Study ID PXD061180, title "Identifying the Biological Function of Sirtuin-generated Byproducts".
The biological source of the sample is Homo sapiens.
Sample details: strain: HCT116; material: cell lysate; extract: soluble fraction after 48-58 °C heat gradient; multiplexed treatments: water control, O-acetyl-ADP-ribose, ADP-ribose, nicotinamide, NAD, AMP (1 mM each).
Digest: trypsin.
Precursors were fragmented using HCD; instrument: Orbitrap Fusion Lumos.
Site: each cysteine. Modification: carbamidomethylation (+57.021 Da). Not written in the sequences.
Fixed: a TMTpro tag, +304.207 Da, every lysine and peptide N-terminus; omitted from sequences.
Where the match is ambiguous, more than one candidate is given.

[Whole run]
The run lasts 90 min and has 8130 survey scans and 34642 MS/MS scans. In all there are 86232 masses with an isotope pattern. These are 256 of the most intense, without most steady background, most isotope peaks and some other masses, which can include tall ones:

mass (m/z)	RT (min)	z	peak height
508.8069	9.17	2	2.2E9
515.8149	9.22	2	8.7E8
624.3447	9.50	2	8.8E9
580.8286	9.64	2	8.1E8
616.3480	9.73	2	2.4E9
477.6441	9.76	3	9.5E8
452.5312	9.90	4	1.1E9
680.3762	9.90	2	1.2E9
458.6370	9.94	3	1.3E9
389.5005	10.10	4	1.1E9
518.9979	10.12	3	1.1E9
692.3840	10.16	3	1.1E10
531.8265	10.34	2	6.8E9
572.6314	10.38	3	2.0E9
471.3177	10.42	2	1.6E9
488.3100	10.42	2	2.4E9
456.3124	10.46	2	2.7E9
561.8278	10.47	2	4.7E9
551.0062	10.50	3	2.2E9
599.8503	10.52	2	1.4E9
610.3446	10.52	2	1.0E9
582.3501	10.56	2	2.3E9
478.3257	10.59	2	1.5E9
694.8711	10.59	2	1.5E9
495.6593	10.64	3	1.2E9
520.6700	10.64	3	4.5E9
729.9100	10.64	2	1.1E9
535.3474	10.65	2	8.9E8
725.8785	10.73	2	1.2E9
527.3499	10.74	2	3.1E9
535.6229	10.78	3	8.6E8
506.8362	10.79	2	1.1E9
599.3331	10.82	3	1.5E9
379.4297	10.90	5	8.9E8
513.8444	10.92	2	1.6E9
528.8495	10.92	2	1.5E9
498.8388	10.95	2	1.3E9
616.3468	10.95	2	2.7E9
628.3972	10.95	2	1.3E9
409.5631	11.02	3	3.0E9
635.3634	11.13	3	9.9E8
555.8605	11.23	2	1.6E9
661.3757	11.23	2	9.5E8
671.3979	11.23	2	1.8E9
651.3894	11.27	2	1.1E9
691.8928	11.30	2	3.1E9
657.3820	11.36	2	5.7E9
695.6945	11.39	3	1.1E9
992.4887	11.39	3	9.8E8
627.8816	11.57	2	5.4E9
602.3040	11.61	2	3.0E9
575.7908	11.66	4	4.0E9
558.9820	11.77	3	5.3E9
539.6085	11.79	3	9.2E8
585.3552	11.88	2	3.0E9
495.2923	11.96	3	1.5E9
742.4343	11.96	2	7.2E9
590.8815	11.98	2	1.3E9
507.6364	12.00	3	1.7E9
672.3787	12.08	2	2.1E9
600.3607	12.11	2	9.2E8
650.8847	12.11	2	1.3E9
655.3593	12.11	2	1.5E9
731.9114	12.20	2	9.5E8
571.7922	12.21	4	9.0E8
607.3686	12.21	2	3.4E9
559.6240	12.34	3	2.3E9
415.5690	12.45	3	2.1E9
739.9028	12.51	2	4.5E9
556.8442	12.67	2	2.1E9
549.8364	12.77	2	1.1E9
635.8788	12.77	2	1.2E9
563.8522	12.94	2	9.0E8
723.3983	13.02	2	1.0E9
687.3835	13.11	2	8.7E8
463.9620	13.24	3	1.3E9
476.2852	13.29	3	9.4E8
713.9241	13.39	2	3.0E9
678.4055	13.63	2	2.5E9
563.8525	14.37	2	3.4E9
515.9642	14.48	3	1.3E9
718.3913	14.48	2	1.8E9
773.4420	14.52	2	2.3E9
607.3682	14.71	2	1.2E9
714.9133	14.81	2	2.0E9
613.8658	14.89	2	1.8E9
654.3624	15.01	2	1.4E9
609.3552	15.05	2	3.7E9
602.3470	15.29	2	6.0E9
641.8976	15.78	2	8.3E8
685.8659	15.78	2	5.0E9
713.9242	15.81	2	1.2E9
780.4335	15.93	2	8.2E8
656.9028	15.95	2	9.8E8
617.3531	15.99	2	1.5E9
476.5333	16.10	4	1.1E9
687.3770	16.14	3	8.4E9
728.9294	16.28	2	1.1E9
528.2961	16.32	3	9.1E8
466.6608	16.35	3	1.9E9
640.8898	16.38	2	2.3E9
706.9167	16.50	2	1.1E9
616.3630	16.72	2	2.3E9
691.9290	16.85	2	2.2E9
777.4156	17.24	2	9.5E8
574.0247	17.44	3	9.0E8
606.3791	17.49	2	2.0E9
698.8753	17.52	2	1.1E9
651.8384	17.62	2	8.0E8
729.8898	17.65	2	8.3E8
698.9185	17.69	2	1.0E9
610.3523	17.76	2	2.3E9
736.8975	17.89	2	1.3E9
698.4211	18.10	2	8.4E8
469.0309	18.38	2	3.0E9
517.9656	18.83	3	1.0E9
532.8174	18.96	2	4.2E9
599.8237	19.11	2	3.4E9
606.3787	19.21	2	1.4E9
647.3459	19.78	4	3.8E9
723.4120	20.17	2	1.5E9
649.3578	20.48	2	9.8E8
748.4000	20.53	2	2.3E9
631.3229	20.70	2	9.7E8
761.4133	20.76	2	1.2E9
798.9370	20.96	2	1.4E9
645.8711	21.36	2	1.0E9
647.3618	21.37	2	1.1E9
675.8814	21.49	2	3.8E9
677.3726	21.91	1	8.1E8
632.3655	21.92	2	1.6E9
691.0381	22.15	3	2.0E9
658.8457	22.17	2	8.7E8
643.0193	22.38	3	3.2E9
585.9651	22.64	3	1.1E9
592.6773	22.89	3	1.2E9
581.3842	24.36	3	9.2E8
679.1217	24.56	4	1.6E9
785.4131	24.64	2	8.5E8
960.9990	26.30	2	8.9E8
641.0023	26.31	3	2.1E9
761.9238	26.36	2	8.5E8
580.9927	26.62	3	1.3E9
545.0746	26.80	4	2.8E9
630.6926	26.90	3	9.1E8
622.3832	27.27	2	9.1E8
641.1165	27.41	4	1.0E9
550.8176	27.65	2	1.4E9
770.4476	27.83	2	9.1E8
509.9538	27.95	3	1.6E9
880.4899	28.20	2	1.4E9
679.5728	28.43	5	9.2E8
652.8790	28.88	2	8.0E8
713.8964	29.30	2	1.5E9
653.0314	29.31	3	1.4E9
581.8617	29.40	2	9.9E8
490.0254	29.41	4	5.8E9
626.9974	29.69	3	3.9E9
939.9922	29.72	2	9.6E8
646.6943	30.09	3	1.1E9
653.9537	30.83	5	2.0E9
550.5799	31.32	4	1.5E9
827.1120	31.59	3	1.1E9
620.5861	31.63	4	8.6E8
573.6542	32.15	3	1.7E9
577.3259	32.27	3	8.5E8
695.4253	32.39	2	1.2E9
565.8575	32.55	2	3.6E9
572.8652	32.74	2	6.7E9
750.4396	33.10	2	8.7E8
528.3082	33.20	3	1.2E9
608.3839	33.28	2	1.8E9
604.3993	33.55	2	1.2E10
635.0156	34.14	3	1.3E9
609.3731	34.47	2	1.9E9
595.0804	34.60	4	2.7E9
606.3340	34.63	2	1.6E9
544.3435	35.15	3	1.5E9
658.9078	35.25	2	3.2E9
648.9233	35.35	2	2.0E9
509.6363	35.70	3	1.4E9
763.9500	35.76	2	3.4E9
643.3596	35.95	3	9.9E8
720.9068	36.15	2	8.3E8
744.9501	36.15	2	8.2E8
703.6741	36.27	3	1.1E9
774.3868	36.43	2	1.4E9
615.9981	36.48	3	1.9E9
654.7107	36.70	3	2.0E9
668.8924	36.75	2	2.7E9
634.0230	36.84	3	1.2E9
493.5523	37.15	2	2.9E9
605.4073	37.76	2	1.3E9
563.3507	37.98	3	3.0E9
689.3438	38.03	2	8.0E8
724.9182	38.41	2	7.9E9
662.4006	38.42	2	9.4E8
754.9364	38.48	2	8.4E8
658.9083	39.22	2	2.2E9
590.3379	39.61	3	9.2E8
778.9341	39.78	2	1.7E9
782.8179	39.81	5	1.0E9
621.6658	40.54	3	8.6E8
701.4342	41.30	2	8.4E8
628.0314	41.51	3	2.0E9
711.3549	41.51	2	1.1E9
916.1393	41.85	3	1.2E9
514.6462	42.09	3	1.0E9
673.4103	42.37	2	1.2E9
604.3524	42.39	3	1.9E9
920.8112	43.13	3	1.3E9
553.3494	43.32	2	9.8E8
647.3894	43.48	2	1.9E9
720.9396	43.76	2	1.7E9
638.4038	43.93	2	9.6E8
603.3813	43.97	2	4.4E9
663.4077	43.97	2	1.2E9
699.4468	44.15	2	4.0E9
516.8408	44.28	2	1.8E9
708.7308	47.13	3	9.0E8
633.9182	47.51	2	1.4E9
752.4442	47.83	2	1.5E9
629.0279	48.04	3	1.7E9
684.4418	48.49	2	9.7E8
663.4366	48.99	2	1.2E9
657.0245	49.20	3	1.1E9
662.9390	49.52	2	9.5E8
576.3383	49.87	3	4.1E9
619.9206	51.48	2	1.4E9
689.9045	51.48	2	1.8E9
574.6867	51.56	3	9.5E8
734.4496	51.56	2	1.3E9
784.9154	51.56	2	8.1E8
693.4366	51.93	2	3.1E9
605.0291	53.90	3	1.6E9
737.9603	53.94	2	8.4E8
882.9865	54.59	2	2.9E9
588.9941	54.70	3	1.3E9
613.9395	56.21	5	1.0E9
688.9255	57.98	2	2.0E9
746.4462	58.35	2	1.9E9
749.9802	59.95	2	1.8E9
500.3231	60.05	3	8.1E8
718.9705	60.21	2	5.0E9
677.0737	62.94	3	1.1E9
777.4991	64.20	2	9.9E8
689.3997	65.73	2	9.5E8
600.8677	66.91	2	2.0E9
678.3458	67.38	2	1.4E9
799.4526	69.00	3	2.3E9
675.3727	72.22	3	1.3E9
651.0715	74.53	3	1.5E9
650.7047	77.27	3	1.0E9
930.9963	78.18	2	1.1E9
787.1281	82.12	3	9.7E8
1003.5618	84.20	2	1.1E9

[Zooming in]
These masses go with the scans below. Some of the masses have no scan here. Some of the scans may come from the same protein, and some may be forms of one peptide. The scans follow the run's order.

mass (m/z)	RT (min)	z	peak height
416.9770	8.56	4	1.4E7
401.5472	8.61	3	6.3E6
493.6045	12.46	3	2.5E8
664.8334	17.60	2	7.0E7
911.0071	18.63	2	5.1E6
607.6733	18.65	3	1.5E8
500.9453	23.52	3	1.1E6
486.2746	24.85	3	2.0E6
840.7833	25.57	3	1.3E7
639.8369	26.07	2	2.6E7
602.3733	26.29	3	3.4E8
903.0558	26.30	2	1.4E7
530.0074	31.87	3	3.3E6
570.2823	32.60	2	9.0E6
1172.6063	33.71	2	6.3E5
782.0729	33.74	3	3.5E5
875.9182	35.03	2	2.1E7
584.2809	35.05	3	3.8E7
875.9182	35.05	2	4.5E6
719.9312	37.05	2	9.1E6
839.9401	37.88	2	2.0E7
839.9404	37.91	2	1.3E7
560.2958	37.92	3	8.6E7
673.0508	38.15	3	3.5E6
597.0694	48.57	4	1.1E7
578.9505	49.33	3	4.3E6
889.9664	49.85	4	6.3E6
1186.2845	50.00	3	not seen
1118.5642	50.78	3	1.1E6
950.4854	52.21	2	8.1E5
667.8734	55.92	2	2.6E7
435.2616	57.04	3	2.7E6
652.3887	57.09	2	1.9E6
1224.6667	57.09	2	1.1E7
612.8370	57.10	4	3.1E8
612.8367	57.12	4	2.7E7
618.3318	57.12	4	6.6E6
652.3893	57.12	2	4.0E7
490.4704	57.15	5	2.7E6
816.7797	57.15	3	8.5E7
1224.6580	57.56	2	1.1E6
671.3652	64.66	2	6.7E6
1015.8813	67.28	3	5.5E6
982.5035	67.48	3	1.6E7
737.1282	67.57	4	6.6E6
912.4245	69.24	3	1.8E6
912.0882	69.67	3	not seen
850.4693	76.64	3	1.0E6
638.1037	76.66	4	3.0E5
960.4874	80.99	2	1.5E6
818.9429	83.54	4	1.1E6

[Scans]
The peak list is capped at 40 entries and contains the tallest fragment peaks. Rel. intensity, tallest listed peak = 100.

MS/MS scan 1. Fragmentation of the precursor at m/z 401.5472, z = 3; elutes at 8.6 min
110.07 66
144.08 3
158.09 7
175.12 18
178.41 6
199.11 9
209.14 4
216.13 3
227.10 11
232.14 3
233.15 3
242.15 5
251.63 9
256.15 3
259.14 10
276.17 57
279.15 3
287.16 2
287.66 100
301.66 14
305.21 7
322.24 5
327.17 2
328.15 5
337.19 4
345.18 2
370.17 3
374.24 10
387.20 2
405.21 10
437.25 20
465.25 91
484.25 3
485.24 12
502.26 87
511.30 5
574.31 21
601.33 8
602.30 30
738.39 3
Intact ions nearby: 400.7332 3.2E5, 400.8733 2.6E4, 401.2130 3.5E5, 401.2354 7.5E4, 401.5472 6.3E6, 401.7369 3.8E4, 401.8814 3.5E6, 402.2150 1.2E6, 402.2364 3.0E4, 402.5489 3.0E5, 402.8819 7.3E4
Fragment ions:
110.07: immonium H
158.09: y1-NH3
175.12: y1
199.11: int(PE-CO)
227.10: int(PE)
251.63: y4++
259.14: y2-NH3
276.17: y2
301.66: b2++
305.21: intact tag
328.15: int(PET)
387.20: y3-H2O
405.21: y3
437.25: a1
465.25: b1
484.25: y4-H2O
485.24: y4-NH3
502.26: y4
574.31: a2
601.33: y5
602.30: b2
738.39: y6
Candidate peptides: {"CHVPETR": 0.99}
Protein: Thimet oligopeptidase (THOP1, P52888)

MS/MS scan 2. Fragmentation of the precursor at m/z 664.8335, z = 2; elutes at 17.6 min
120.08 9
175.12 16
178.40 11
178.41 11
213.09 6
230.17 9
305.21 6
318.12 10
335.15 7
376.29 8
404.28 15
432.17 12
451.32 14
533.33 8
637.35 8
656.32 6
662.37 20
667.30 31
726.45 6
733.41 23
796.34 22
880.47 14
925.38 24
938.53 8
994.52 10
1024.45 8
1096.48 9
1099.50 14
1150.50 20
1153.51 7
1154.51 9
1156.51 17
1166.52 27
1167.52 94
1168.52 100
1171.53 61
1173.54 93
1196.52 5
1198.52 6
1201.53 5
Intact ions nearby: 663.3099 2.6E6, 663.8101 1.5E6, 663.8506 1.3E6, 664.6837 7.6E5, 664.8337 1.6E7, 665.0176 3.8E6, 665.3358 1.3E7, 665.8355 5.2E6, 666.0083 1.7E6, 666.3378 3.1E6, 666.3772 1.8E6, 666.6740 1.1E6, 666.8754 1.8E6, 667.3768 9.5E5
Fragment ions:
120.08: immonium F
175.12: y1
305.21: intact tag
318.12: y2-NH3
335.15: y2
376.29: a1
404.28: b1
432.17: y3-NH3
533.33: b2
656.32: p-NH3++
662.37: b3
667.30: y5
733.41: b4
796.34: y6
880.47: b5
925.38: y7
994.52: b6
Candidate peptides: {"VEEAFNCR": 0.99}
Protein: Thimet oligopeptidase (THOP1, P52888)

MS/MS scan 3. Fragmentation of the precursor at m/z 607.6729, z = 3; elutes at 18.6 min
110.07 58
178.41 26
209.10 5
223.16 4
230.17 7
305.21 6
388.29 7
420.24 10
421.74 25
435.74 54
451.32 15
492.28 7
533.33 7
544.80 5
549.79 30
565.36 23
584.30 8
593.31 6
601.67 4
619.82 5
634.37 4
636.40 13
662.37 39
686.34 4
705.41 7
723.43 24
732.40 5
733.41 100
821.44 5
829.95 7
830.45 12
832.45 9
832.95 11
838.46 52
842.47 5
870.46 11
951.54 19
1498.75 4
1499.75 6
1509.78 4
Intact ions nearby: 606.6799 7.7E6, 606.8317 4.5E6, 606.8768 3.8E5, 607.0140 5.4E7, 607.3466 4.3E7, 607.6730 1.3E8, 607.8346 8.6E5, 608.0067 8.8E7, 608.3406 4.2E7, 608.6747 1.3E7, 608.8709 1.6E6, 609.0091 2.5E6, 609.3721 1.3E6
Fragment ions:
110.07: immonium H
209.10: int(AH)
305.21: intact tag
420.24: b1
435.74: b5++
451.32: y1
492.28: b6++
533.33: b2
544.80: y7++
549.79: b7++
565.36: y2
584.30: b8-H2O++
593.31: b8++
601.67: p-H2O+++
619.82: b9-H2O++
634.37: a3
636.40: y3
662.37: b3
705.41: a4
723.43: y4
733.41: b4
821.44: y5-NH3
838.46: y5
842.47: a5
870.46: b5
951.54: y6
Candidate peptides: {"DLEAHIDSANK": 0.99}
Protein: Myosin-9 (MYH9, P35579)

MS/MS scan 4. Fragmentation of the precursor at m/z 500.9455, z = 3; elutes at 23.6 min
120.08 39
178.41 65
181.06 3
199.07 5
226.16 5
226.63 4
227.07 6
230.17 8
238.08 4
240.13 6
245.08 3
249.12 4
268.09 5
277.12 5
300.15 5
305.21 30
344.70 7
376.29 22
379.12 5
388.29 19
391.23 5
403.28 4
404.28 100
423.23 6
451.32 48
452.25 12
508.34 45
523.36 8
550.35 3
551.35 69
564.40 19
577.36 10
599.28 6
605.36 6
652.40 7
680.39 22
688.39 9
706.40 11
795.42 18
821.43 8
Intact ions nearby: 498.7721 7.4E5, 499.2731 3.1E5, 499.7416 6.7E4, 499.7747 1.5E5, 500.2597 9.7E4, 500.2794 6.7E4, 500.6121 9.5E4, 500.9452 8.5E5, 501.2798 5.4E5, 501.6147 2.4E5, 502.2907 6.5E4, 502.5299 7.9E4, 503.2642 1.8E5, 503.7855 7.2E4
Fragment ions:
120.08: immonium F
181.06: int(ES[-18.0106]-H2O)
199.07: int(ES[-18.0106])
226.16: y1++
227.07: int(ED-H2O)
245.08: int(ED)
249.12: int(FE-CO)
277.12: int(FE)
305.21: intact tag
344.70: y4-H2O++
376.29: a1
404.28: b1
451.32: y1
508.34: y2
523.36: a2
551.35: b2
577.36: y3
652.40: a3
680.39: b3
688.39: y4-H2O
706.40: y4
795.42: b4
821.43: y5
Candidate peptides: {"VFEDES[-18.0106]GK": 0.75, "VFEDE[-18.0106]SGK": 0.10}
The site of the modification is ambiguous.
Protein: D-aminoacyl-tRNA deacylase 1 (DTD1, Q8TEA8)

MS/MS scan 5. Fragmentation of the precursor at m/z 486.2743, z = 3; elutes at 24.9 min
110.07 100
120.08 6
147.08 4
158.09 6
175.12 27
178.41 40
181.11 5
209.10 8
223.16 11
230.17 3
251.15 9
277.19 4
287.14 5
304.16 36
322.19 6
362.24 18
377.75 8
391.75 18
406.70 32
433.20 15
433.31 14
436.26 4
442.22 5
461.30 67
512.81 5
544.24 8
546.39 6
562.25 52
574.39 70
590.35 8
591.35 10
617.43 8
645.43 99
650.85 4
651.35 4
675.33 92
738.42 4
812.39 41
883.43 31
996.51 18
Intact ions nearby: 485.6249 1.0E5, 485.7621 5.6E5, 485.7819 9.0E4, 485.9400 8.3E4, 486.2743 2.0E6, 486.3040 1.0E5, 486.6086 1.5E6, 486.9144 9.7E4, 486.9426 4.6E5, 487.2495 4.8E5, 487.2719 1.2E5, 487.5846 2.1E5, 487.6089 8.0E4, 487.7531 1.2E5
Fragment ions:
110.07: immonium H
158.09: y1-NH3
175.12: y1
181.11: int(AH-CO)
209.10: int(AH)
223.16: int(HL-CO)
251.15: int(HL)
287.14: y2-NH3
304.16: y2
322.19: int(LAH)
362.24: b1
391.75: b5++
406.70: y6++
433.20: y3
433.31: a2
442.22: y7++
461.30: b2
512.81: b7++
544.24: y4-H2O
546.39: a3
562.25: y4
574.39: b3
617.43: a4
645.43: b4
675.33: y5
812.39: y6
883.43: y7
996.51: y8
Candidate peptides: {"GVLAHLEEER": 0.99}
Protein: Myosin-9 (MYH9, P35579) (or a close relative)

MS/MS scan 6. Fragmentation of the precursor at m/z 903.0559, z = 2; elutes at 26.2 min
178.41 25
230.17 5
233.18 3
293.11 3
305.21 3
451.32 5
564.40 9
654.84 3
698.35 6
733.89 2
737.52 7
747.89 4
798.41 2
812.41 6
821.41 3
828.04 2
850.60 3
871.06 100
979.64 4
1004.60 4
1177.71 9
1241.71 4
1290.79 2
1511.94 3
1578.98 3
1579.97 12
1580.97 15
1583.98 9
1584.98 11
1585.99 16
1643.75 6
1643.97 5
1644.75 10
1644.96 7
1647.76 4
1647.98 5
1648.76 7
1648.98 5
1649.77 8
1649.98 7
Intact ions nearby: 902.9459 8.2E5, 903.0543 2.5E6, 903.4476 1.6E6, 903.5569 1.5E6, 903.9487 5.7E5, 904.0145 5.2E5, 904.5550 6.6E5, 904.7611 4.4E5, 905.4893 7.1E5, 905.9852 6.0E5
Fragment ions:
305.21: intact tag
451.32: y1
564.40: y2
737.52: b1
850.60: b2
871.06: p-CH4SO++
979.64: b3
1004.60: y6-CH4SO
1177.71: b5-CH4SO
1241.71: b5
1290.79: b6-CH4SO
Candidate peptides: {"KLEM[+15.9949]DLK": 0.90}
Protein: Myosin-9 (MYH9, P35579)

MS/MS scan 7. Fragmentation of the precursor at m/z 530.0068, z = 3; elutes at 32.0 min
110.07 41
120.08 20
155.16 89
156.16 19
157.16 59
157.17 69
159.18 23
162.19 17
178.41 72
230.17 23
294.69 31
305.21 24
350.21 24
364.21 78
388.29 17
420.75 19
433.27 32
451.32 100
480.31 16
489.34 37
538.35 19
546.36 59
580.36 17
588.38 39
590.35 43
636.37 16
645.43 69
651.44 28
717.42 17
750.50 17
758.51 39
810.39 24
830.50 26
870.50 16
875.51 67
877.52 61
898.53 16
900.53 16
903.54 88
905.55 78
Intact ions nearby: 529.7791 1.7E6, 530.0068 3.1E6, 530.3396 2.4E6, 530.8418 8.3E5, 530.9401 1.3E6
Fragment ions:
110.07: immonium H
294.69: y2++
305.21: intact tag
350.21: y3-H2O++
433.27: b1
451.32: y1
546.36: b2
588.38: y2
645.43: b3
717.42: y3
758.51: b4
830.50: y4
Candidate peptides: {"QIVIIEHK": 0.99}
Protein: Eukaryotic peptide chain release factor GTP-binding subunit ERF3A (GSPT1, P15170) (or a close relative)

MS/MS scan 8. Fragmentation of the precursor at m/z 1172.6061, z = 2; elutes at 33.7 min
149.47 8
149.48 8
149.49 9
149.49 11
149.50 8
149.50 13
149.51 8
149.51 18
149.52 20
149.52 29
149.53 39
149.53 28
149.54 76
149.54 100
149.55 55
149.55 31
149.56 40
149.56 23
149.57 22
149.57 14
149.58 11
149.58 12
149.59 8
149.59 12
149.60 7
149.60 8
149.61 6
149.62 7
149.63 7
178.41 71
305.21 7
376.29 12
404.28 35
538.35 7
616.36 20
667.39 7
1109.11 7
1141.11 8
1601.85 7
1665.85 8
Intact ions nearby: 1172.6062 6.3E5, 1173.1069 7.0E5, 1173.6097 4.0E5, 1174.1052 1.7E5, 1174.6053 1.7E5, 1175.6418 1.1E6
Fragment ions:
305.21: intact tag
376.29: a1
404.28: b1
538.35: y2
616.36: b3
667.39: y3
Candidate peptides: {"VPDPQM[+15.9949]SM[+15.9949]ENLVESK": 0.90}
Protein: Phosphatidylinositol 3-kinase catalytic subunit type 3 (PIK3C3, Q8NEB9)

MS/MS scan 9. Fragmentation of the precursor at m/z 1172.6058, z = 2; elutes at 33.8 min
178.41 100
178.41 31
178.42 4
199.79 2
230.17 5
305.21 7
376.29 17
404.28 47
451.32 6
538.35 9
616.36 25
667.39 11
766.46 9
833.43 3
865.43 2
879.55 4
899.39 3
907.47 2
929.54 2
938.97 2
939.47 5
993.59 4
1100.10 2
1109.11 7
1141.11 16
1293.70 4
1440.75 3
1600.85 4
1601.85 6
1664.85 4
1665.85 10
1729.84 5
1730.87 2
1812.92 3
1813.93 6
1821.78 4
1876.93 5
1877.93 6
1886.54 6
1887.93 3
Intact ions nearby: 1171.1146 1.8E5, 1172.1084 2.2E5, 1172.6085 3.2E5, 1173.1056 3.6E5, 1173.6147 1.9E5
Same precursor as scan 8 and at about the same time. Shared peaks include scan 8's b1, b3, y2 and y3.
Fragment ions:
305.21: intact tag
376.29: a1
404.28: b1
451.32: y1
538.35: y2
616.36: b3
667.39: y3
766.46: y4
879.55: y5
993.59: y6
1664.85: y12-CH4SO
1876.93: y14-CH4SO
1877.93: y14-CH4SO iso1
Candidate peptides: {"VPDPQM[+15.9949]SM[+15.9949]ENLVESK": 0.99}
Protein: Phosphatidylinositol 3-kinase catalytic subunit type 3 (PIK3C3, Q8NEB9)

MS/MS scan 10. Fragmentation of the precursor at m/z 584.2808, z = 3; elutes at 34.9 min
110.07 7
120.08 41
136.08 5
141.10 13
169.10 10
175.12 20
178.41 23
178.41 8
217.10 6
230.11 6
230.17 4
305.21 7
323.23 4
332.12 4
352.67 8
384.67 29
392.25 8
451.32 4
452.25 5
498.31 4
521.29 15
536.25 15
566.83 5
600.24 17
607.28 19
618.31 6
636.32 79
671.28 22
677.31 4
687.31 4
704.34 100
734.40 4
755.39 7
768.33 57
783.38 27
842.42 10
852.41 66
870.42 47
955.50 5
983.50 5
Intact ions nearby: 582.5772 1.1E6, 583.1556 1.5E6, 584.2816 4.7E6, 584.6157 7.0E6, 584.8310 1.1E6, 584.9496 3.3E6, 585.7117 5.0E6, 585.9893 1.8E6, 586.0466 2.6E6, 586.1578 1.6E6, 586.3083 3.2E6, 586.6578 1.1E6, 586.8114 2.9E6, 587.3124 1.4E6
Fragment ions:
120.08: immonium F
136.08: immonium Y
141.10: int(PA-CO)
169.10: int(PA)
175.12: y1
305.21: intact tag
352.67: y6-CH4SO++
384.67: y6++
392.25: b1
521.29: b2
536.25: y4-CH4SO
600.24: y4
607.28: y5-CH4SO
618.31: b3-H2O
636.32: b3
671.28: y5
704.34: y6-CH4SO
755.39: a4
768.33: y6
783.38: b4
842.42: a5
852.41: b5-H2O
870.42: b5
955.50: a6
983.50: b6
Candidate peptides: {"SEDFSLPAYM[+15.9949]DR": 0.99}
Protein: Cytochrome c oxidase subunit 4 isoform 1, mitochondrial (COX4I1, P13073)

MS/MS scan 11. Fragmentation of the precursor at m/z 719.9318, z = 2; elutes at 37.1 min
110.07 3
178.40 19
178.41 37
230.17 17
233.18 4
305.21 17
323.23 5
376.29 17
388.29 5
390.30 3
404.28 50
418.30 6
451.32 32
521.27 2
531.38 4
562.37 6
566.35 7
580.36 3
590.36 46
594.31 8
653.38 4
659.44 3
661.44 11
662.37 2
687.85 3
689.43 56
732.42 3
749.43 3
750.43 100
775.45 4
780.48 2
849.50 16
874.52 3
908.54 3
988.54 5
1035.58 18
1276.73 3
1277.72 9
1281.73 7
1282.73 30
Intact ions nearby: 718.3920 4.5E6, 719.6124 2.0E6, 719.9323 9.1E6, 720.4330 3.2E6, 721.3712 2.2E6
Fragment ions:
305.21: intact tag
376.29: a1
404.28: b1
451.32: y1
562.37: a2
566.35: y2
590.36: b2
653.38: y3
661.44: a3
689.43: b3
732.42: y4-H2O
750.43: y4
849.50: y5
988.54: b6
1035.58: y6
Candidate peptides: {"VWVPSDK": 0.99}
Protein: Myosin-9 (MYH9, P35579)

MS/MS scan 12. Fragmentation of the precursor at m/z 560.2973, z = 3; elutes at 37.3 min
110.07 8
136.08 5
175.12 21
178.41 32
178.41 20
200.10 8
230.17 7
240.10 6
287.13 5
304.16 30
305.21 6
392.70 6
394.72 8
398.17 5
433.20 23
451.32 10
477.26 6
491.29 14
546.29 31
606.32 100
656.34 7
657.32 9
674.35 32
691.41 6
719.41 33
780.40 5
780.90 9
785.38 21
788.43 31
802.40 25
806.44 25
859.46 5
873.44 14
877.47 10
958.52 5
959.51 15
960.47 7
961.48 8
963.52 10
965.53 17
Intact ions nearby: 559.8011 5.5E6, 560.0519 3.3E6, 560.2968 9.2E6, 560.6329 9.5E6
Fragment ions:
175.12: y1
200.10: int(AQ)
287.13: y2-NH3
304.16: y2
305.21: intact tag
392.70: y6-H2O++
433.20: y3
491.29: b1
546.29: y4
606.32: b2
656.34: y5-H2O
657.32: y5-NH3
674.35: y5
691.41: a3
719.41: b3
785.38: y6-NH3
788.43: b4-H2O
802.40: y6
806.44: b4
859.46: b5-H2O
873.44: y7
877.47: b5
960.47: y8
961.48: y8 iso1
Candidate peptides: {"WDLSAQQIEER": 0.99}
Protein: Thimet oligopeptidase (THOP1, P52888)

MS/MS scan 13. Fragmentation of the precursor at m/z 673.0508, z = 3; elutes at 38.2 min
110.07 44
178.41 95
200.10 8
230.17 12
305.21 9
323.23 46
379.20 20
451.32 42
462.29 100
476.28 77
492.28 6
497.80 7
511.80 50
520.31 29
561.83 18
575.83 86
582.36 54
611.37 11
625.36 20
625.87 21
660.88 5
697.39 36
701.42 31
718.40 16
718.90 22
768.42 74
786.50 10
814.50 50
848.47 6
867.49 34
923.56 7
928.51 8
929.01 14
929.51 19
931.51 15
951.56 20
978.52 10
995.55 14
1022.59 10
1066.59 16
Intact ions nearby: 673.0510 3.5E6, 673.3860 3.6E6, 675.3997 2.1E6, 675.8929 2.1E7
Fragment ions:
110.07: immonium H
200.10: int(AQ)
305.21: intact tag
451.32: y1
476.28: b6++
511.80: b7++
575.83: b8++
582.36: y2
625.36: b9++
625.87: b9++ iso1
660.88: b10++
697.39: y3
701.42: b4
718.40: b11++
718.90: b11++ iso1
768.42: y4
786.50: a5
814.50: b5
867.49: y5
923.56: a6
951.56: b6
978.52: y6-NH3
995.55: y6
1022.59: b7
1066.59: y7
Candidate peptides: {"Q[-17.0265]IATLHAQVADMK": 0.70, "none of these": 0.30}
Protein: Myosin-9 (MYH9, P35579), if the peptide is right

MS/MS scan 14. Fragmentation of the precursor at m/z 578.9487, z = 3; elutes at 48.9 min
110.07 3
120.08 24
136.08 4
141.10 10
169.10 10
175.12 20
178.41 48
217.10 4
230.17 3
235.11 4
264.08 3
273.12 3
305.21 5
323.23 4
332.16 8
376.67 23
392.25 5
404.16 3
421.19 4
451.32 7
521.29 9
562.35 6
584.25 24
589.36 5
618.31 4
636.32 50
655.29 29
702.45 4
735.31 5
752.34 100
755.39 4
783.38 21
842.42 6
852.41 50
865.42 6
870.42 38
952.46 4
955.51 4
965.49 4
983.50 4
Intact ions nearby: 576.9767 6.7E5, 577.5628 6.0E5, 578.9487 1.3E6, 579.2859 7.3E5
Against scan 10, the neutral mass is about 16.00 Da lighter. Shared peaks include scan 10's b1, b2, b3, b4, b5, b6 and y1. Shifted by that mass, divided by the ion's charge: scan 10's y4 to 584.25, y5 to 655.29, y6 to 752.34, y6++ to 376.67.
Fragment ions:
120.08: immonium F
136.08: immonium Y
141.10: int(PA-CO)
169.10: int(PA)
175.12: y1
217.10: int(FS-H2O)
235.11: int(FS)
273.12: y2-NH3
305.21: intact tag
332.16: int(PAY)
376.67: y6++
392.25: b1
404.16: y3-NH3
421.19: y3
521.29: b2
584.25: y4
618.31: b3-H2O
636.32: b3
655.29: y5
735.31: y6-NH3
752.34: y6
755.39: a4
783.38: b4
842.42: a5
852.41: b5-H2O
865.42: y7
870.42: b5
952.46: y8
955.51: a6
965.49: b6-H2O
983.50: b6
Candidate peptides: {"SEDFSLPAYMDR": 0.99}
Protein: Cytochrome c oxidase subunit 4 isoform 1, mitochondrial (COX4I1, P13073)

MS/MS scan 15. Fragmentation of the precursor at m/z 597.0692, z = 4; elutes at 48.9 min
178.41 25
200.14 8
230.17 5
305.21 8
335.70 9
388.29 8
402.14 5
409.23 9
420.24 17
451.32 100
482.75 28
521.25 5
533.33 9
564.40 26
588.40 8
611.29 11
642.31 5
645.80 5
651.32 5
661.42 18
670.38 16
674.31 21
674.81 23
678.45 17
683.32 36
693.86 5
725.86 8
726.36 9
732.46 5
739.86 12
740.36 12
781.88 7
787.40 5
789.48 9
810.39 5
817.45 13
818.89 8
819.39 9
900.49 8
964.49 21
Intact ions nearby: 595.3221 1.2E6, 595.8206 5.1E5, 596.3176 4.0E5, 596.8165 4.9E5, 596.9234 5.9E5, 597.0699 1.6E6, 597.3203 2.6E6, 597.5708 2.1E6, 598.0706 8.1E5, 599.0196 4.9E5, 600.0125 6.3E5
Fragment ions:
305.21: intact tag
335.70: b3++
402.14: int(PCSG)
409.23: b4++
420.24: b1
451.32: y1
482.75: b5++
533.33: b2
564.40: y2
611.29: b7++
645.80: b8-H2O++
661.42: y3-NH3
670.38: b3
674.31: b9-H2O++
674.81: b9-H2O++ iso1
678.45: y3
683.32: b9++
732.46: y4-NH3
739.86: b10++
740.36: b10++ iso1
789.48: y5-NH3
817.45: b4
818.89: b12++
819.39: b12++ iso1
900.49: b5-CH4SO
964.49: b5
Candidate peptides: {"DIHFM[+15.9949]PCSGLTGANIK": 0.50, "DIHFM[+15.9949]PCSGLTGANLK": 0.50}
The I/L forms fit the peaks equally well.
Protein: Eukaryotic peptide chain release factor GTP-binding subunit ERF3A (GSPT1, P15170) (or a close relative)

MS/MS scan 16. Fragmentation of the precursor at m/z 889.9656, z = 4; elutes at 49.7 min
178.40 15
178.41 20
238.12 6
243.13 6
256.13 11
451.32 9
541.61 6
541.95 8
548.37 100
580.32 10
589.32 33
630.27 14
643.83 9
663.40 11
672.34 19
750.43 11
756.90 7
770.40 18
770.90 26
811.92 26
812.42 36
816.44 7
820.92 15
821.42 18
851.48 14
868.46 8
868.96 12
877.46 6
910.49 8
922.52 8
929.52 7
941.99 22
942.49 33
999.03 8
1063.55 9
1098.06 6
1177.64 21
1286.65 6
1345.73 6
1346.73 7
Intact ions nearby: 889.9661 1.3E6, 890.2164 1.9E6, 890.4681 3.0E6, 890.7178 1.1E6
Fragment ions:
238.12: int(SPA-H2O)
243.13: int(IE)
256.13: int(SPA)
451.32: y1
548.37: y2
589.32: y9++
643.83: b8++
663.40: y3
672.34: b9++
750.43: y4
770.40: b11++
770.90: b11++ iso1
811.92: b12-H2O++
812.42: b12-H2O++ iso1
816.44: b4
820.92: b12++
821.42: b12++ iso1
851.48: y5
868.46: b13-H2O++
868.96: b13-H2O++ iso1
877.46: b13++
922.52: y6
929.52: b5
941.99: b14++
942.49: b14++ iso1
1063.55: y8-NH3
1098.06: b17-NH3++
1177.64: y9
1286.65: b8
1345.73: y11
1346.73: y11 iso1
Candidate peptides: {"M[+15.9949]QVHIQNDGPVTIELESPAPGTATSDPK": 0.99}
Protein: D-aminoacyl-tRNA deacylase 1 (DTD1, Q8TEA8)

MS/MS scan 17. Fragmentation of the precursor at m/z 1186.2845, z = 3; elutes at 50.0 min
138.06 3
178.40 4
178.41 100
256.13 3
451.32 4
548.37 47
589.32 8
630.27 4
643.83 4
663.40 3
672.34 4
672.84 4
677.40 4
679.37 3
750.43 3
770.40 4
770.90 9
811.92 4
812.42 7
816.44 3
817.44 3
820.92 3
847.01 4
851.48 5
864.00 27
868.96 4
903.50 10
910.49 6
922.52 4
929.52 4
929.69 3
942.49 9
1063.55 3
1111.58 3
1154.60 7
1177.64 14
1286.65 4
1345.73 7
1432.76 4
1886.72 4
Same neutral mass as scan 16, in a different charge state and at about the same time. The peaks in common include that scan's y2, y3, y4, y5, y6, y9, y9++ and y11.
Fragment ions:
256.13: int(SPA)
451.32: y1
548.37: y2
589.32: y9++
643.83: b8++
663.40: y3
672.34: b9++
672.84: b9++ iso1
679.37: b3
750.43: y4
770.40: b11++
811.92: b12-H2O++
812.42: b12-H2O++ iso1
816.44: b4
817.44: b4 iso1
820.92: b12++
851.48: y5
922.52: y6
929.52: b5
1063.55: y8-NH3
1154.60: b7-NH3
1177.64: y9
1286.65: b8
1345.73: y11
1432.76: y12
Candidate peptides: {"M[+15.9949]QVHIQNDGPVTIELESPAPGTATSDPK": 0.99}
Protein: D-aminoacyl-tRNA deacylase 1 (DTD1, Q8TEA8)

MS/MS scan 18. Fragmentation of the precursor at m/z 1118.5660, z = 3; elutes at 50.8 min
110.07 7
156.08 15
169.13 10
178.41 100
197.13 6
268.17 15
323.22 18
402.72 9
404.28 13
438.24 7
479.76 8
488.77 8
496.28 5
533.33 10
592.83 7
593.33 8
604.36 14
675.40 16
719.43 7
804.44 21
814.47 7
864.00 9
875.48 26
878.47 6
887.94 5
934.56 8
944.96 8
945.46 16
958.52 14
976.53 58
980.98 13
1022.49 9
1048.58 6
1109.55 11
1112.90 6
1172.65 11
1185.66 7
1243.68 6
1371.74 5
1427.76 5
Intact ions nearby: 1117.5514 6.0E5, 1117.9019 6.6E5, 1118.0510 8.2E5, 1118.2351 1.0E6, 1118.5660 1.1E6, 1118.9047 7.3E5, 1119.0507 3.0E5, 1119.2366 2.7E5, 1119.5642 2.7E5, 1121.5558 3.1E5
Fragment ions: no ion series assigned
Candidate peptides: no confident match

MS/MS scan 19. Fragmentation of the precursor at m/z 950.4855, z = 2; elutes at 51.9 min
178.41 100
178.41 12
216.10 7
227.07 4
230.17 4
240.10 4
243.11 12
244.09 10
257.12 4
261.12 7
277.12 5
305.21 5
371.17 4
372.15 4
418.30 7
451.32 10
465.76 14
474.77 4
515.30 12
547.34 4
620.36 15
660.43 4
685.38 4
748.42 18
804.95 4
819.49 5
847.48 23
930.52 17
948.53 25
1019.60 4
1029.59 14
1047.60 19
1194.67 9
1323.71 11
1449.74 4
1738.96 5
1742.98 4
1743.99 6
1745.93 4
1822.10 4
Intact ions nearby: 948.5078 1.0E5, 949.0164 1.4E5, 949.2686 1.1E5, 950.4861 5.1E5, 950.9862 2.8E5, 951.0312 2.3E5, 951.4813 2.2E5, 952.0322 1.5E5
Fragment ions:
216.10: int(SQ)
243.11: y2-H2O
244.09: y2-NH3
257.12: int(QQ)
261.12: y2
277.12: int(FE)
305.21: intact tag
371.17: y3-H2O
372.15: y3-NH3
418.30: b1
620.36: b3
748.42: b4
819.49: a5
847.48: b5
930.52: b6-H2O
948.53: b6
1019.60: a7
1029.59: b7-H2O
1047.60: b7
1194.67: b8
1323.71: b9
Candidate peptides: {"LSDQVTVFETSQQN": 0.99}
Protein: Trafficking protein particle complex subunit 8 (TRAPPC8, Q9Y2L5)

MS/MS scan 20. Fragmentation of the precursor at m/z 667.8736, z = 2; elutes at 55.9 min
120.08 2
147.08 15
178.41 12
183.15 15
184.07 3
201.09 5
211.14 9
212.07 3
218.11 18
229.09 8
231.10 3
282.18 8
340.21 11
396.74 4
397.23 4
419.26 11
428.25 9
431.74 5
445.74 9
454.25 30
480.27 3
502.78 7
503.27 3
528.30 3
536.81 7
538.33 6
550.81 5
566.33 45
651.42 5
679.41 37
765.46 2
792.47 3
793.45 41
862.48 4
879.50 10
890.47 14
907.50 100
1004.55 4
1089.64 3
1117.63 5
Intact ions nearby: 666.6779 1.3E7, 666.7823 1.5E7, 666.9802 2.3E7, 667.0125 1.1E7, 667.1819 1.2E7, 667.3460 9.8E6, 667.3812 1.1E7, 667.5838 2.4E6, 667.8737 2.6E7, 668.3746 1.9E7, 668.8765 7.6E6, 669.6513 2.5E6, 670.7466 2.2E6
Fragment ions:
120.08: immonium F
147.08: y1
183.15: int(PL-CO)
201.09: y2-NH3
211.14: int(PL)
218.11: y2
229.09: int(NN)
282.18: int(PLA)
419.26: b1
428.25: y4
538.33: a2
566.33: b2
651.42: a3
679.41: b3
765.46: a4
793.45: b4
879.50: a5
890.47: b5-NH3
907.50: b5
1004.55: b6
1089.64: a7
1117.63: b7
Candidate peptides: {"NFINNPLAQ": 0.99}
Protein: Myosin-9 (MYH9, P35579)

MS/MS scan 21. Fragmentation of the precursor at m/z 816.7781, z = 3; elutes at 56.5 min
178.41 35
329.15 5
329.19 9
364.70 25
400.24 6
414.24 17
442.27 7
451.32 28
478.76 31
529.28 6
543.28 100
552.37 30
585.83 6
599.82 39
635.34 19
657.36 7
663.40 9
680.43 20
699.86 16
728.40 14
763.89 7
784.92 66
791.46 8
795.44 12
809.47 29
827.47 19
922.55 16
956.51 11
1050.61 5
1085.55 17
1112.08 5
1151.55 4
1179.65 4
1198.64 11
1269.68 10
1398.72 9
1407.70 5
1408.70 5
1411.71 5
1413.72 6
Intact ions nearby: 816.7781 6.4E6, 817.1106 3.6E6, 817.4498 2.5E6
Fragment ions:
329.15: int(AEQ)
329.19: b3++
364.70: b4++
414.24: b5++
442.27: b1
451.32: y1
478.76: b6++
543.28: b7++
552.37: y2
599.82: b8++
635.34: b9++
657.36: b3
663.40: y3-NH3
680.43: y3
699.86: b10++
728.40: b4
763.89: b11++
791.46: y4-H2O
809.47: y4
827.47: b5
922.55: y5
956.51: b6
1050.61: y6
1085.55: b7
1179.65: y7
1198.64: b8
1269.68: b9
1398.72: b10
Candidate peptides: {"HSQAVEELAEQLEQTK": 0.99}
Protein: Myosin-9 (MYH9, P35579)

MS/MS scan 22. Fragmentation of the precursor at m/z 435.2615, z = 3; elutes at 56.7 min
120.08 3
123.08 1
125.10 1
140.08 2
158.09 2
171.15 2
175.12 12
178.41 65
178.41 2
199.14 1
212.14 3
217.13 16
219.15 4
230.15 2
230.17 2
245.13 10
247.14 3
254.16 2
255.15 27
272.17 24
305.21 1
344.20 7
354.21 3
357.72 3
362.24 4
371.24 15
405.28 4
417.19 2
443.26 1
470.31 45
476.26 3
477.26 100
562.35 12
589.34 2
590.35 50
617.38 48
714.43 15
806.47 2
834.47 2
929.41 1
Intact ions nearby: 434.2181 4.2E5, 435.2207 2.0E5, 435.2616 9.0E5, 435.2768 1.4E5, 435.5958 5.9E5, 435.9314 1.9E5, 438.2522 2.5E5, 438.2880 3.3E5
Fragment ions:
120.08: immonium F
158.09: y1-NH3
171.15: int(VV-CO)
175.12: y1
199.14: int(VV)
217.13: int(PF-CO)
219.15: int(FV-CO)
245.13: int(PF)
247.14: int(FV)
254.16: y2-H2O
255.15: y2-NH3
272.17: y2
305.21: intact tag
344.20: int(PFV)
354.21: y3-NH3
357.72: y6++
362.24: b1
371.24: y3
443.26: int(PFVV)
470.31: y4
477.26: b2
562.35: a3
590.35: b3
617.38: y5
714.43: y6
806.47: a5
834.47: b5
Candidate peptides: {"GDLPFVVPR": 0.99}
Protein: Myosin-9 (MYH9, P35579)

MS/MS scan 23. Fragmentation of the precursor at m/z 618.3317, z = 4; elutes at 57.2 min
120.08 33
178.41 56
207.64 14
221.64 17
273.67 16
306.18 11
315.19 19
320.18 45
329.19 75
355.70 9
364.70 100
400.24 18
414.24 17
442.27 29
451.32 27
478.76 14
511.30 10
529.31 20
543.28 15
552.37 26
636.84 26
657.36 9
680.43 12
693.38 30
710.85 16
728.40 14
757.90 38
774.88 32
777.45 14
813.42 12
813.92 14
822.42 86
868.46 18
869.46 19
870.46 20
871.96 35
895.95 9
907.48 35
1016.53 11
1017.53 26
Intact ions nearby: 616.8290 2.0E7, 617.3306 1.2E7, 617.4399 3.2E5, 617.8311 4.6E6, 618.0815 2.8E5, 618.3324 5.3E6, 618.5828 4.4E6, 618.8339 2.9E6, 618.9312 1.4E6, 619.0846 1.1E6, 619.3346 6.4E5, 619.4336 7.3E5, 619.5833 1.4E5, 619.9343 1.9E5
Relative to scan 21, this peptide measures about 21.99 Da heavier. Recurring here: that scan's b4, b4++, b5++, b6++, b7++, y1, y2 and y3. Moved by the same mass, divided by the ion's charge: that scan's b10++ to 710.85, b11++ to 774.88.
Fragment ions:
221.64: b1++
320.18: b3-H2O++
329.19: b3++
355.70: b4-H2O++
364.70: b4++
414.24: b5++
442.27: b1
451.32: y1
478.76: b6++
511.30: b2-H2O
529.31: b2
543.28: b7++
552.37: y2
636.84: y8++
657.36: b3
680.43: y3
693.38: y9++
710.85: b10++
728.40: b4
757.90: y10++
774.88: b11++
813.42: y11-H2O++
813.92: y11-NH3++
822.42: y11++
871.96: y12++
895.95: b13++
907.48: y13++
Candidate peptides: {"HSQAVEELAEQLEQTK and a sodium ion in place of a proton (+21.982 Da), position not fixed by the fragments": 0.90}
Protein: Myosin-9 (MYH9, P35579)

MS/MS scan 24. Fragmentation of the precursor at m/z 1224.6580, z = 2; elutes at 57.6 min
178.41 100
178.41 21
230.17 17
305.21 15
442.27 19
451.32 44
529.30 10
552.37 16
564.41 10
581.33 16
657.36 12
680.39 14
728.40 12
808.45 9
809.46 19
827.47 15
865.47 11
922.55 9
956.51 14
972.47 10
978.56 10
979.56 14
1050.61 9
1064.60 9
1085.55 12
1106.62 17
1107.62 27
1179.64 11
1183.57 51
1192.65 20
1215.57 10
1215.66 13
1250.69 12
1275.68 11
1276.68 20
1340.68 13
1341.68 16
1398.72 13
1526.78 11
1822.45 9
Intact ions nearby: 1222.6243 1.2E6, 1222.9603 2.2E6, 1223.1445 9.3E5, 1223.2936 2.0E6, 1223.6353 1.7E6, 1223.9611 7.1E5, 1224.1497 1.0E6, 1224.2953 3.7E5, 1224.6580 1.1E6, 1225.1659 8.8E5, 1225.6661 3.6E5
Same neutral mass as scan 21, in a different charge state. Recurring here: that scan's b7, b10, y1, y2, y4, y5, y6 and y7.
Fragment ions:
305.21: intact tag
442.27: b1
451.32: y1
529.30: b2
552.37: y2
657.36: b3
728.40: b4
809.46: y4
827.47: b5
922.55: y5
956.51: b6
1050.61: y6
1085.55: b7
1179.64: y7
1215.66: p-H2O++
1250.69: y8
1398.72: b10
1526.78: b11
Candidate peptides: {"HSQAVEELAEQLEQTK": 0.90}
Protein: Myosin-9 (MYH9, P35579)

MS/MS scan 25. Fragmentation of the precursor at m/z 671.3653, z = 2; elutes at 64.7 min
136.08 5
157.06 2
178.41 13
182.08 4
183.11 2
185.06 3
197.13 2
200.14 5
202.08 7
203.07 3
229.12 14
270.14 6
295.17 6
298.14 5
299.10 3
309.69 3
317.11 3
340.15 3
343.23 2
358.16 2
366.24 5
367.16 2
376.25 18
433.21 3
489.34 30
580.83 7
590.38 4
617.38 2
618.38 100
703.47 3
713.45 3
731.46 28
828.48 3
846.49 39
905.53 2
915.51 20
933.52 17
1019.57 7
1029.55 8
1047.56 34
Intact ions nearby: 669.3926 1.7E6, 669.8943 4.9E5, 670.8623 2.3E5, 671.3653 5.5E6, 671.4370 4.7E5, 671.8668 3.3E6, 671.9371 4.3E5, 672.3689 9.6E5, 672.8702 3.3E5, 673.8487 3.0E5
Fragment ions:
136.08: immonium Y
182.08: y1
185.06: int(DS-H2O)
202.08: int(SN)
203.07: int(DS)
229.12: int(LD)
295.17: y2
299.10: int(DSN-H2O)
317.11: int(DSN)
340.15: int(ELD-H2O)
358.16: int(ELD)
376.25: b1
489.34: b2
590.38: a3
618.38: b3
703.47: a4
713.45: b4-H2O
731.46: b4
828.48: b5-H2O
846.49: b5
905.53: a6
915.51: b6-H2O
933.52: b6
1019.57: a7
1029.55: b7-H2O
1047.56: b7
Candidate peptides: {"ALELDSNLY": 0.99}
Protein: Myosin-9 (MYH9, P35579)

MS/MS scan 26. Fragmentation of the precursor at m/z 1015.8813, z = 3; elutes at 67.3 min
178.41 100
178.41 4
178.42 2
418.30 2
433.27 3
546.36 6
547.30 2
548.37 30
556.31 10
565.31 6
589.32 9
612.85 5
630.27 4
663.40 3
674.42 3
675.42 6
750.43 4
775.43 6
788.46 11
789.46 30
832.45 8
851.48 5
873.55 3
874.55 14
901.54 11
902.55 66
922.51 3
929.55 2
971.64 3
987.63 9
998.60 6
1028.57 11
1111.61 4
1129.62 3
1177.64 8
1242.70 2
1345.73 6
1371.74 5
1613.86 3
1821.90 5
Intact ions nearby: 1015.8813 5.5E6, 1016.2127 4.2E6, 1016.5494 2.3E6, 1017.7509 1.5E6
Against scan 17, this peptide measures about 511.21 Da lighter. Recurring here: scan 17's y2, y3, y4, y5, y6, y9, y9++ and y11. Shifted by that mass: that scan's b5 to 418.30 (b1 here), b8 to 775.43 (b4 here).
Fragment ions:
418.30: b1
546.36: b2
548.37: y2
589.32: y9++
663.40: y3
750.43: y4
775.43: b4
832.45: b5
851.48: y5
922.51: y6
1028.57: b7
1111.61: b8-H2O
1129.62: b8
1177.64: y9
1242.70: b9
1345.73: y11
1371.74: b10
1613.86: b12
Candidate peptides: {"IQNDGPVTIELESPAPGTATSDPK": 0.99}
Protein: D-aminoacyl-tRNA deacylase 1 (DTD1, Q8TEA8)

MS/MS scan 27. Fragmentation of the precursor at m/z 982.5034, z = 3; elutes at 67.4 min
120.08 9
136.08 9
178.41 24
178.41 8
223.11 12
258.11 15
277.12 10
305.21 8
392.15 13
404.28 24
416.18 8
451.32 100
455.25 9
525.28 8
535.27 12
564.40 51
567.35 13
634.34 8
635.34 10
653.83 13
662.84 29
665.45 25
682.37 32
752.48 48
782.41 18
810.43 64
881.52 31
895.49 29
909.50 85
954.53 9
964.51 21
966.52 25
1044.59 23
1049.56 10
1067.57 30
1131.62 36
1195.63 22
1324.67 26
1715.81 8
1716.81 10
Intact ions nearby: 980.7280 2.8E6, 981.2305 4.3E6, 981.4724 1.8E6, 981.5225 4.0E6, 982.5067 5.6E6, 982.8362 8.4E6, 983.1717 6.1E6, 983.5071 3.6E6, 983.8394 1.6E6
Fragment ions:
120.08: immonium F
136.08: immonium Y
258.11: int(QE)
277.12: int(EF)
305.21: intact tag
392.15: int(FED)
404.28: b1
416.18: int(GTQE)
451.32: y1
564.40: y2
567.35: b2
665.45: y3
682.37: b3
752.48: y4
810.43: b4
881.52: y5
909.50: b5
966.52: b6
1044.59: y6
1049.56: b7-H2O
1067.57: b7
1131.62: y7
1195.63: b8
1324.67: b9
1715.81: b12
1716.81: b12 iso1
Candidate peptides: {"VYDQVGTQEFEDVSYESTLK": 0.99}
Protein: Thimet oligopeptidase (THOP1, P52888)

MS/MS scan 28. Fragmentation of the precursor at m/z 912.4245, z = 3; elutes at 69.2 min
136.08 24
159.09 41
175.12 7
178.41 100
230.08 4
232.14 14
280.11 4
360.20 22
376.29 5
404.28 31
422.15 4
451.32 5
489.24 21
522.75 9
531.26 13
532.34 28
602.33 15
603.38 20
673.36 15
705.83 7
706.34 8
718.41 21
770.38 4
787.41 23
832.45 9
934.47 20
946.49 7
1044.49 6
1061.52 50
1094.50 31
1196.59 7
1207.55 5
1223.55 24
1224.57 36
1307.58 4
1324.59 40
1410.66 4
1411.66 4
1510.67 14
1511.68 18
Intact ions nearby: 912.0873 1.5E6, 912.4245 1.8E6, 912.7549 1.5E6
Fragment ions:
136.08: immonium Y
159.09: immonium W
175.12: y1
230.08: int(DN)
232.14: y2
360.20: y3
376.29: a1
404.28: b1
422.15: int(CFN)
489.24: y4
532.34: b2
602.33: y5
603.38: b3
673.36: y6
718.41: b4
770.38: y7-NH3
787.41: y7
832.45: b5
934.47: y8
946.49: b6
1044.49: b7-NH3
1061.52: b7
1094.50: y9
1196.59: a8
1207.55: b8-NH3
1223.55: y10
1224.57: b8
1307.58: y11-NH3
1324.59: y11
1410.66: b9
1411.66: b9 iso1
1510.67: y12
1511.68: y12 iso1
Candidate peptides: {"VQADNNDYWTECFNALEQGR isolated at M+1": 0.99}
Protein: Mediator of RNA polymerase II transcription subunit 13-like (MED13L, Q71F56)

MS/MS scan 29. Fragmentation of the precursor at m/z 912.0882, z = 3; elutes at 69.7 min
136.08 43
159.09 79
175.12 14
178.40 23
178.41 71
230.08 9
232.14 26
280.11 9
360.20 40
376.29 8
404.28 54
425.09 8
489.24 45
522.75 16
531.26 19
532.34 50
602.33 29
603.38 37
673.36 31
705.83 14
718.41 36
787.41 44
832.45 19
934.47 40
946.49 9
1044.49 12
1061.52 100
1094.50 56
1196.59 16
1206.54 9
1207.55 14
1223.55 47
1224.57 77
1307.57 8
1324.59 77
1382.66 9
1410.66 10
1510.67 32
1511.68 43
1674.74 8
Fragment ions:
136.08: immonium Y
159.09: immonium W
175.12: y1
230.08: int(DN)
232.14: y2
360.20: y3
376.29: a1
404.28: b1
489.24: y4
532.34: b2
602.33: y5
603.38: b3
673.36: y6
718.41: b4
787.41: y7
832.45: b5
934.47: y8
946.49: b6
1044.49: b7-NH3
1061.52: b7
1094.50: y9
1196.59: a8
1207.55: b8-NH3
1223.55: y10
1224.57: b8
1307.57: y11-NH3
1324.59: y11
1382.66: a9
1410.66: b9
1510.67: y12
1511.68: y12 iso1
Candidate peptides: {"VQADNNDYWTECFNALEQGR": 0.99}
Protein: Mediator of RNA polymerase II transcription subunit 13-like (MED13L, Q71F56)

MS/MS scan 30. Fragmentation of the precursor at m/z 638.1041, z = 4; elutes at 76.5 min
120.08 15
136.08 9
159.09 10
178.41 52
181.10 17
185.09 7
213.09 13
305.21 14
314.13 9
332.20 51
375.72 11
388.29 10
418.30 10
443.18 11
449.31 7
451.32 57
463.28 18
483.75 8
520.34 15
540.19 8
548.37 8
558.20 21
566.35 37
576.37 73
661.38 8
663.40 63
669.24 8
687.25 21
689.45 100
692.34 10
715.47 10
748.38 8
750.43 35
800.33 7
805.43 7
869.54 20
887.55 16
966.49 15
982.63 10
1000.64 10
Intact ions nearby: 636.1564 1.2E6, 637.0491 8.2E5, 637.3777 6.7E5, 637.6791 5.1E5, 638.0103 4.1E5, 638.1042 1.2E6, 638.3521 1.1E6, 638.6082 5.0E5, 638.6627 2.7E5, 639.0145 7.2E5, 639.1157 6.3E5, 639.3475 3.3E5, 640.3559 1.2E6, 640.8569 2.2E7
Fragment ions:
185.09: int(SP)
213.09: int(PD)
305.21: intact tag
314.13: int(PDT)
332.20: y3++
375.72: y4++
443.18: int(PDTE)
451.32: y1
463.28: b2
548.37: a3
558.20: int(PDTED)
566.35: y2
576.37: b3
663.40: y3
687.25: int(PDTEDE)
689.45: b4
750.43: y4
869.54: b6-H2O
887.55: b6
982.63: b7-H2O
1000.64: b7
Candidate peptides: {"SALLPTIPDTEDEISPDK": 0.99}
Protein: Protein cereblon (CRBN, Q96SW2)

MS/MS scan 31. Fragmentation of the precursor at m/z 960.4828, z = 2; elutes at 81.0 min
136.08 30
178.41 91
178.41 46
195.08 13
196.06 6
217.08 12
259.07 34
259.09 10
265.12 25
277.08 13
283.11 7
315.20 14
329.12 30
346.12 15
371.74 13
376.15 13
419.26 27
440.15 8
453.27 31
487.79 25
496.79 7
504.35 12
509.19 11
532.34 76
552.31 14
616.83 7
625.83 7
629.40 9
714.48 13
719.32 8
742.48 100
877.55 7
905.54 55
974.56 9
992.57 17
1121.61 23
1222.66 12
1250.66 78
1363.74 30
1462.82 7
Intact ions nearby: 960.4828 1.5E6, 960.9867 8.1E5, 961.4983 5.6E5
Fragment ions:
136.08: immonium Y
217.08: int(SE)
259.07: int(EM[+15.9949]-H2O)
259.09: int(EE)
265.12: y2-CH4SO
277.08: int(EM[+15.9949])
329.12: y2
346.12: int(SEE)
376.15: int(VEM[+15.9949])
419.26: b1
440.15: y3-H2O
504.35: a2
509.19: int(YSEE)
532.34: b2
629.40: b3
714.48: a4
719.32: int(PIYSEE)
742.48: b4
877.55: a5
905.54: b5
974.56: b6-H2O
992.57: b6
1121.61: b7
1222.66: a8
1250.66: b8
1363.74: b9
1462.82: b10
Candidate peptides: {"NLPIYSEEIVEM[+15.9949]Y": 0.99}
Protein: Myosin-9 (MYH9, P35579)

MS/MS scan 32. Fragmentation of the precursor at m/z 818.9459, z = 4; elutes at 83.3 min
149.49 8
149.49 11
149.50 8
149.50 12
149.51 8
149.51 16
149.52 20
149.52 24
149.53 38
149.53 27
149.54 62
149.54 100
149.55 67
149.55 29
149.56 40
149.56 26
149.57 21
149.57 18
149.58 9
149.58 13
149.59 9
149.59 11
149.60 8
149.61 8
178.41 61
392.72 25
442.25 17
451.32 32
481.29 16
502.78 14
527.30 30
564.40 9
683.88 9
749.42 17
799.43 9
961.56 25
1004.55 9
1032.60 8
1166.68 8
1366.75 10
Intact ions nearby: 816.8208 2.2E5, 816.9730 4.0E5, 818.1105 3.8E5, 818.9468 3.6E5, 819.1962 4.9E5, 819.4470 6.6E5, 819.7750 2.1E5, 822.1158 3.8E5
Fragment ions:
392.72: b4++
442.25: b5++
451.32: y1
481.29: y6++
527.30: b7++
564.40: y2
961.56: y6
1032.60: y7
1166.68: b8
Candidate peptides: {"HNVEVLGILSDDVETDTVAPGENLK": 0.90}
Protein: Eukaryotic peptide chain release factor GTP-binding subunit ERF3A (GSPT1, P15170)

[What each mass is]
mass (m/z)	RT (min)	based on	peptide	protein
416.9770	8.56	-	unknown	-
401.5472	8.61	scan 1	CHVPETR	THOP1
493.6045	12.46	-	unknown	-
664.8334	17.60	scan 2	VEEAFNCR	THOP1
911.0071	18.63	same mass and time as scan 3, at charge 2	DLEAHIDSANK	MYH9
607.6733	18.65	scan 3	DLEAHIDSANK	MYH9
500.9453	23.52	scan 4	VFEDES[-18.0106]GK (site uncertain)	DTD1
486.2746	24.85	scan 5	GVLAHLEEER	MYH9 (or a close relative)
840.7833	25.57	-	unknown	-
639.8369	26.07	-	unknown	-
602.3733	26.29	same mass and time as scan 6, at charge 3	KLEM[+15.9949]DLK	MYH9
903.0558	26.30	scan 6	KLEM[+15.9949]DLK	MYH9
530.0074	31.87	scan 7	QIVIIEHK	GSPT1 (or a close relative)
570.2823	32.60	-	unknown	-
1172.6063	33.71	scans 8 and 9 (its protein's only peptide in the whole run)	VPDPQM[+15.9949]SM[+15.9949]ENLVESK	PIK3C3 (rests on one peptide)
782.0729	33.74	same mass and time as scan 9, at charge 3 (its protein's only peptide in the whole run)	VPDPQM[+15.9949]SM[+15.9949]ENLVESK	PIK3C3 (rests on one peptide)
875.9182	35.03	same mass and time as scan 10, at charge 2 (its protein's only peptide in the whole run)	SEDFSLPAYM[+15.9949]DR	COX4I1 (rests on one peptide)
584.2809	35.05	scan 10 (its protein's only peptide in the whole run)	SEDFSLPAYM[+15.9949]DR	COX4I1 (rests on one peptide)
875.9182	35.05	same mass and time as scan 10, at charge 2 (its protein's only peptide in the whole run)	SEDFSLPAYM[+15.9949]DR	COX4I1 (rests on one peptide)
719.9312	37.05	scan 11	VWVPSDK	MYH9
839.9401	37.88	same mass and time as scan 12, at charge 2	WDLSAQQIEER	THOP1
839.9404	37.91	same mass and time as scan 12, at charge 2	WDLSAQQIEER	THOP1
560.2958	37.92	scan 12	WDLSAQQIEER	THOP1
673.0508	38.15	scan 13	Q[-17.0265]IATLHAQVADMK (uncertain)	MYH9, if the peptide is right
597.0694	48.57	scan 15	DIHFM[+15.9949]PCSGLTGANIK (I or L uncertain)	GSPT1 (or a close relative)
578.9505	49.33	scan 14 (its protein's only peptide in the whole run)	SEDFSLPAYMDR	COX4I1 (rests on one peptide)
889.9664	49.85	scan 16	M[+15.9949]QVHIQNDGPVTIELESPAPGTATSDPK	DTD1
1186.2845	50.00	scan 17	M[+15.9949]QVHIQNDGPVTIELESPAPGTATSDPK	DTD1
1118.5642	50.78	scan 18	unknown	-
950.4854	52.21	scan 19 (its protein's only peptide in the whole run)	LSDQVTVFETSQQN	TRAPPC8 (rests on one peptide)
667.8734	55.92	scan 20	NFINNPLAQ	MYH9
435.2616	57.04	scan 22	GDLPFVVPR	MYH9
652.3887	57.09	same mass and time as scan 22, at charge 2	GDLPFVVPR	MYH9
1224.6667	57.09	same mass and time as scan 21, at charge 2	HSQAVEELAEQLEQTK	MYH9
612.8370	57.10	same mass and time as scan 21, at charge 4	HSQAVEELAEQLEQTK	MYH9
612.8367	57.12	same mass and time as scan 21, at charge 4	HSQAVEELAEQLEQTK	MYH9
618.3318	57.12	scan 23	HSQAVEELAEQLEQTK + a sodium ion in place of a proton (+21.982 Da) (site open)	MYH9
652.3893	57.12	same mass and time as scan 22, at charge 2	GDLPFVVPR	MYH9
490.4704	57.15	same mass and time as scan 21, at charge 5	HSQAVEELAEQLEQTK	MYH9
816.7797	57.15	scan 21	HSQAVEELAEQLEQTK	MYH9
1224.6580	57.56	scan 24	HSQAVEELAEQLEQTK	MYH9
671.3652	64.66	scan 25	ALELDSNLY	MYH9
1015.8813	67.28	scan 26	IQNDGPVTIELESPAPGTATSDPK	DTD1
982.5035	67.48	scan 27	VYDQVGTQEFEDVSYESTLK	THOP1
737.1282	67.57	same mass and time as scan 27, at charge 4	VYDQVGTQEFEDVSYESTLK	THOP1
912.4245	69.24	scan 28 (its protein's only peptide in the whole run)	VQADNNDYWTECFNALEQGR isolated at M+1	MED13L (rests on one peptide)
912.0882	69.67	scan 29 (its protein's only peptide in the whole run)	VQADNNDYWTECFNALEQGR	MED13L (rests on one peptide)
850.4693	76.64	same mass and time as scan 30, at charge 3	SALLPTIPDTEDEISPDK	CRBN
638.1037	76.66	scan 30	SALLPTIPDTEDEISPDK	CRBN
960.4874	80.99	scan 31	NLPIYSEEIVEM[+15.9949]Y	MYH9
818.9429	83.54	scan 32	HNVEVLGILSDDVETDTVAPGENLK	GSPT1

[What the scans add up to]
- Scans 1, 2, 12 and 27: 4 peptides of Thimet oligopeptidase (THOP1, P52888). These scans cover residues 26-36, 47-66, 231-237 and 240-247 of its 689 residues.
- Scans 3, 5, 6, 11, 20, 21, 22, 23, 24, 25 and 31: 9 peptides of Myosin-9 (MYH9, P35579). These scans cover residues 15-23, 32-38, 126-138, 746-754, 766-775, 1194-1209, 1614-1631 and 1924-1932 of its 1960 residues. 1 of the peptides could also come from a close relative. Scan 13 may belong here too.
- Scans 4, 16, 17 and 26: 3 peptides of D-aminoacyl-tRNA deacylase 1 (DTD1, Q8TEA8). These scans cover residues 54-61 and 131-158 of its 209 residues.
- Scans 7, 15 and 32: 3 peptides of Eukaryotic peptide chain release factor GTP-binding subunit ERF3A (GSPT1, P15170). These scans cover residues 255-270, 339-363 and 396-403 of its 499 residues. 2 of the peptides could also come from a close relative.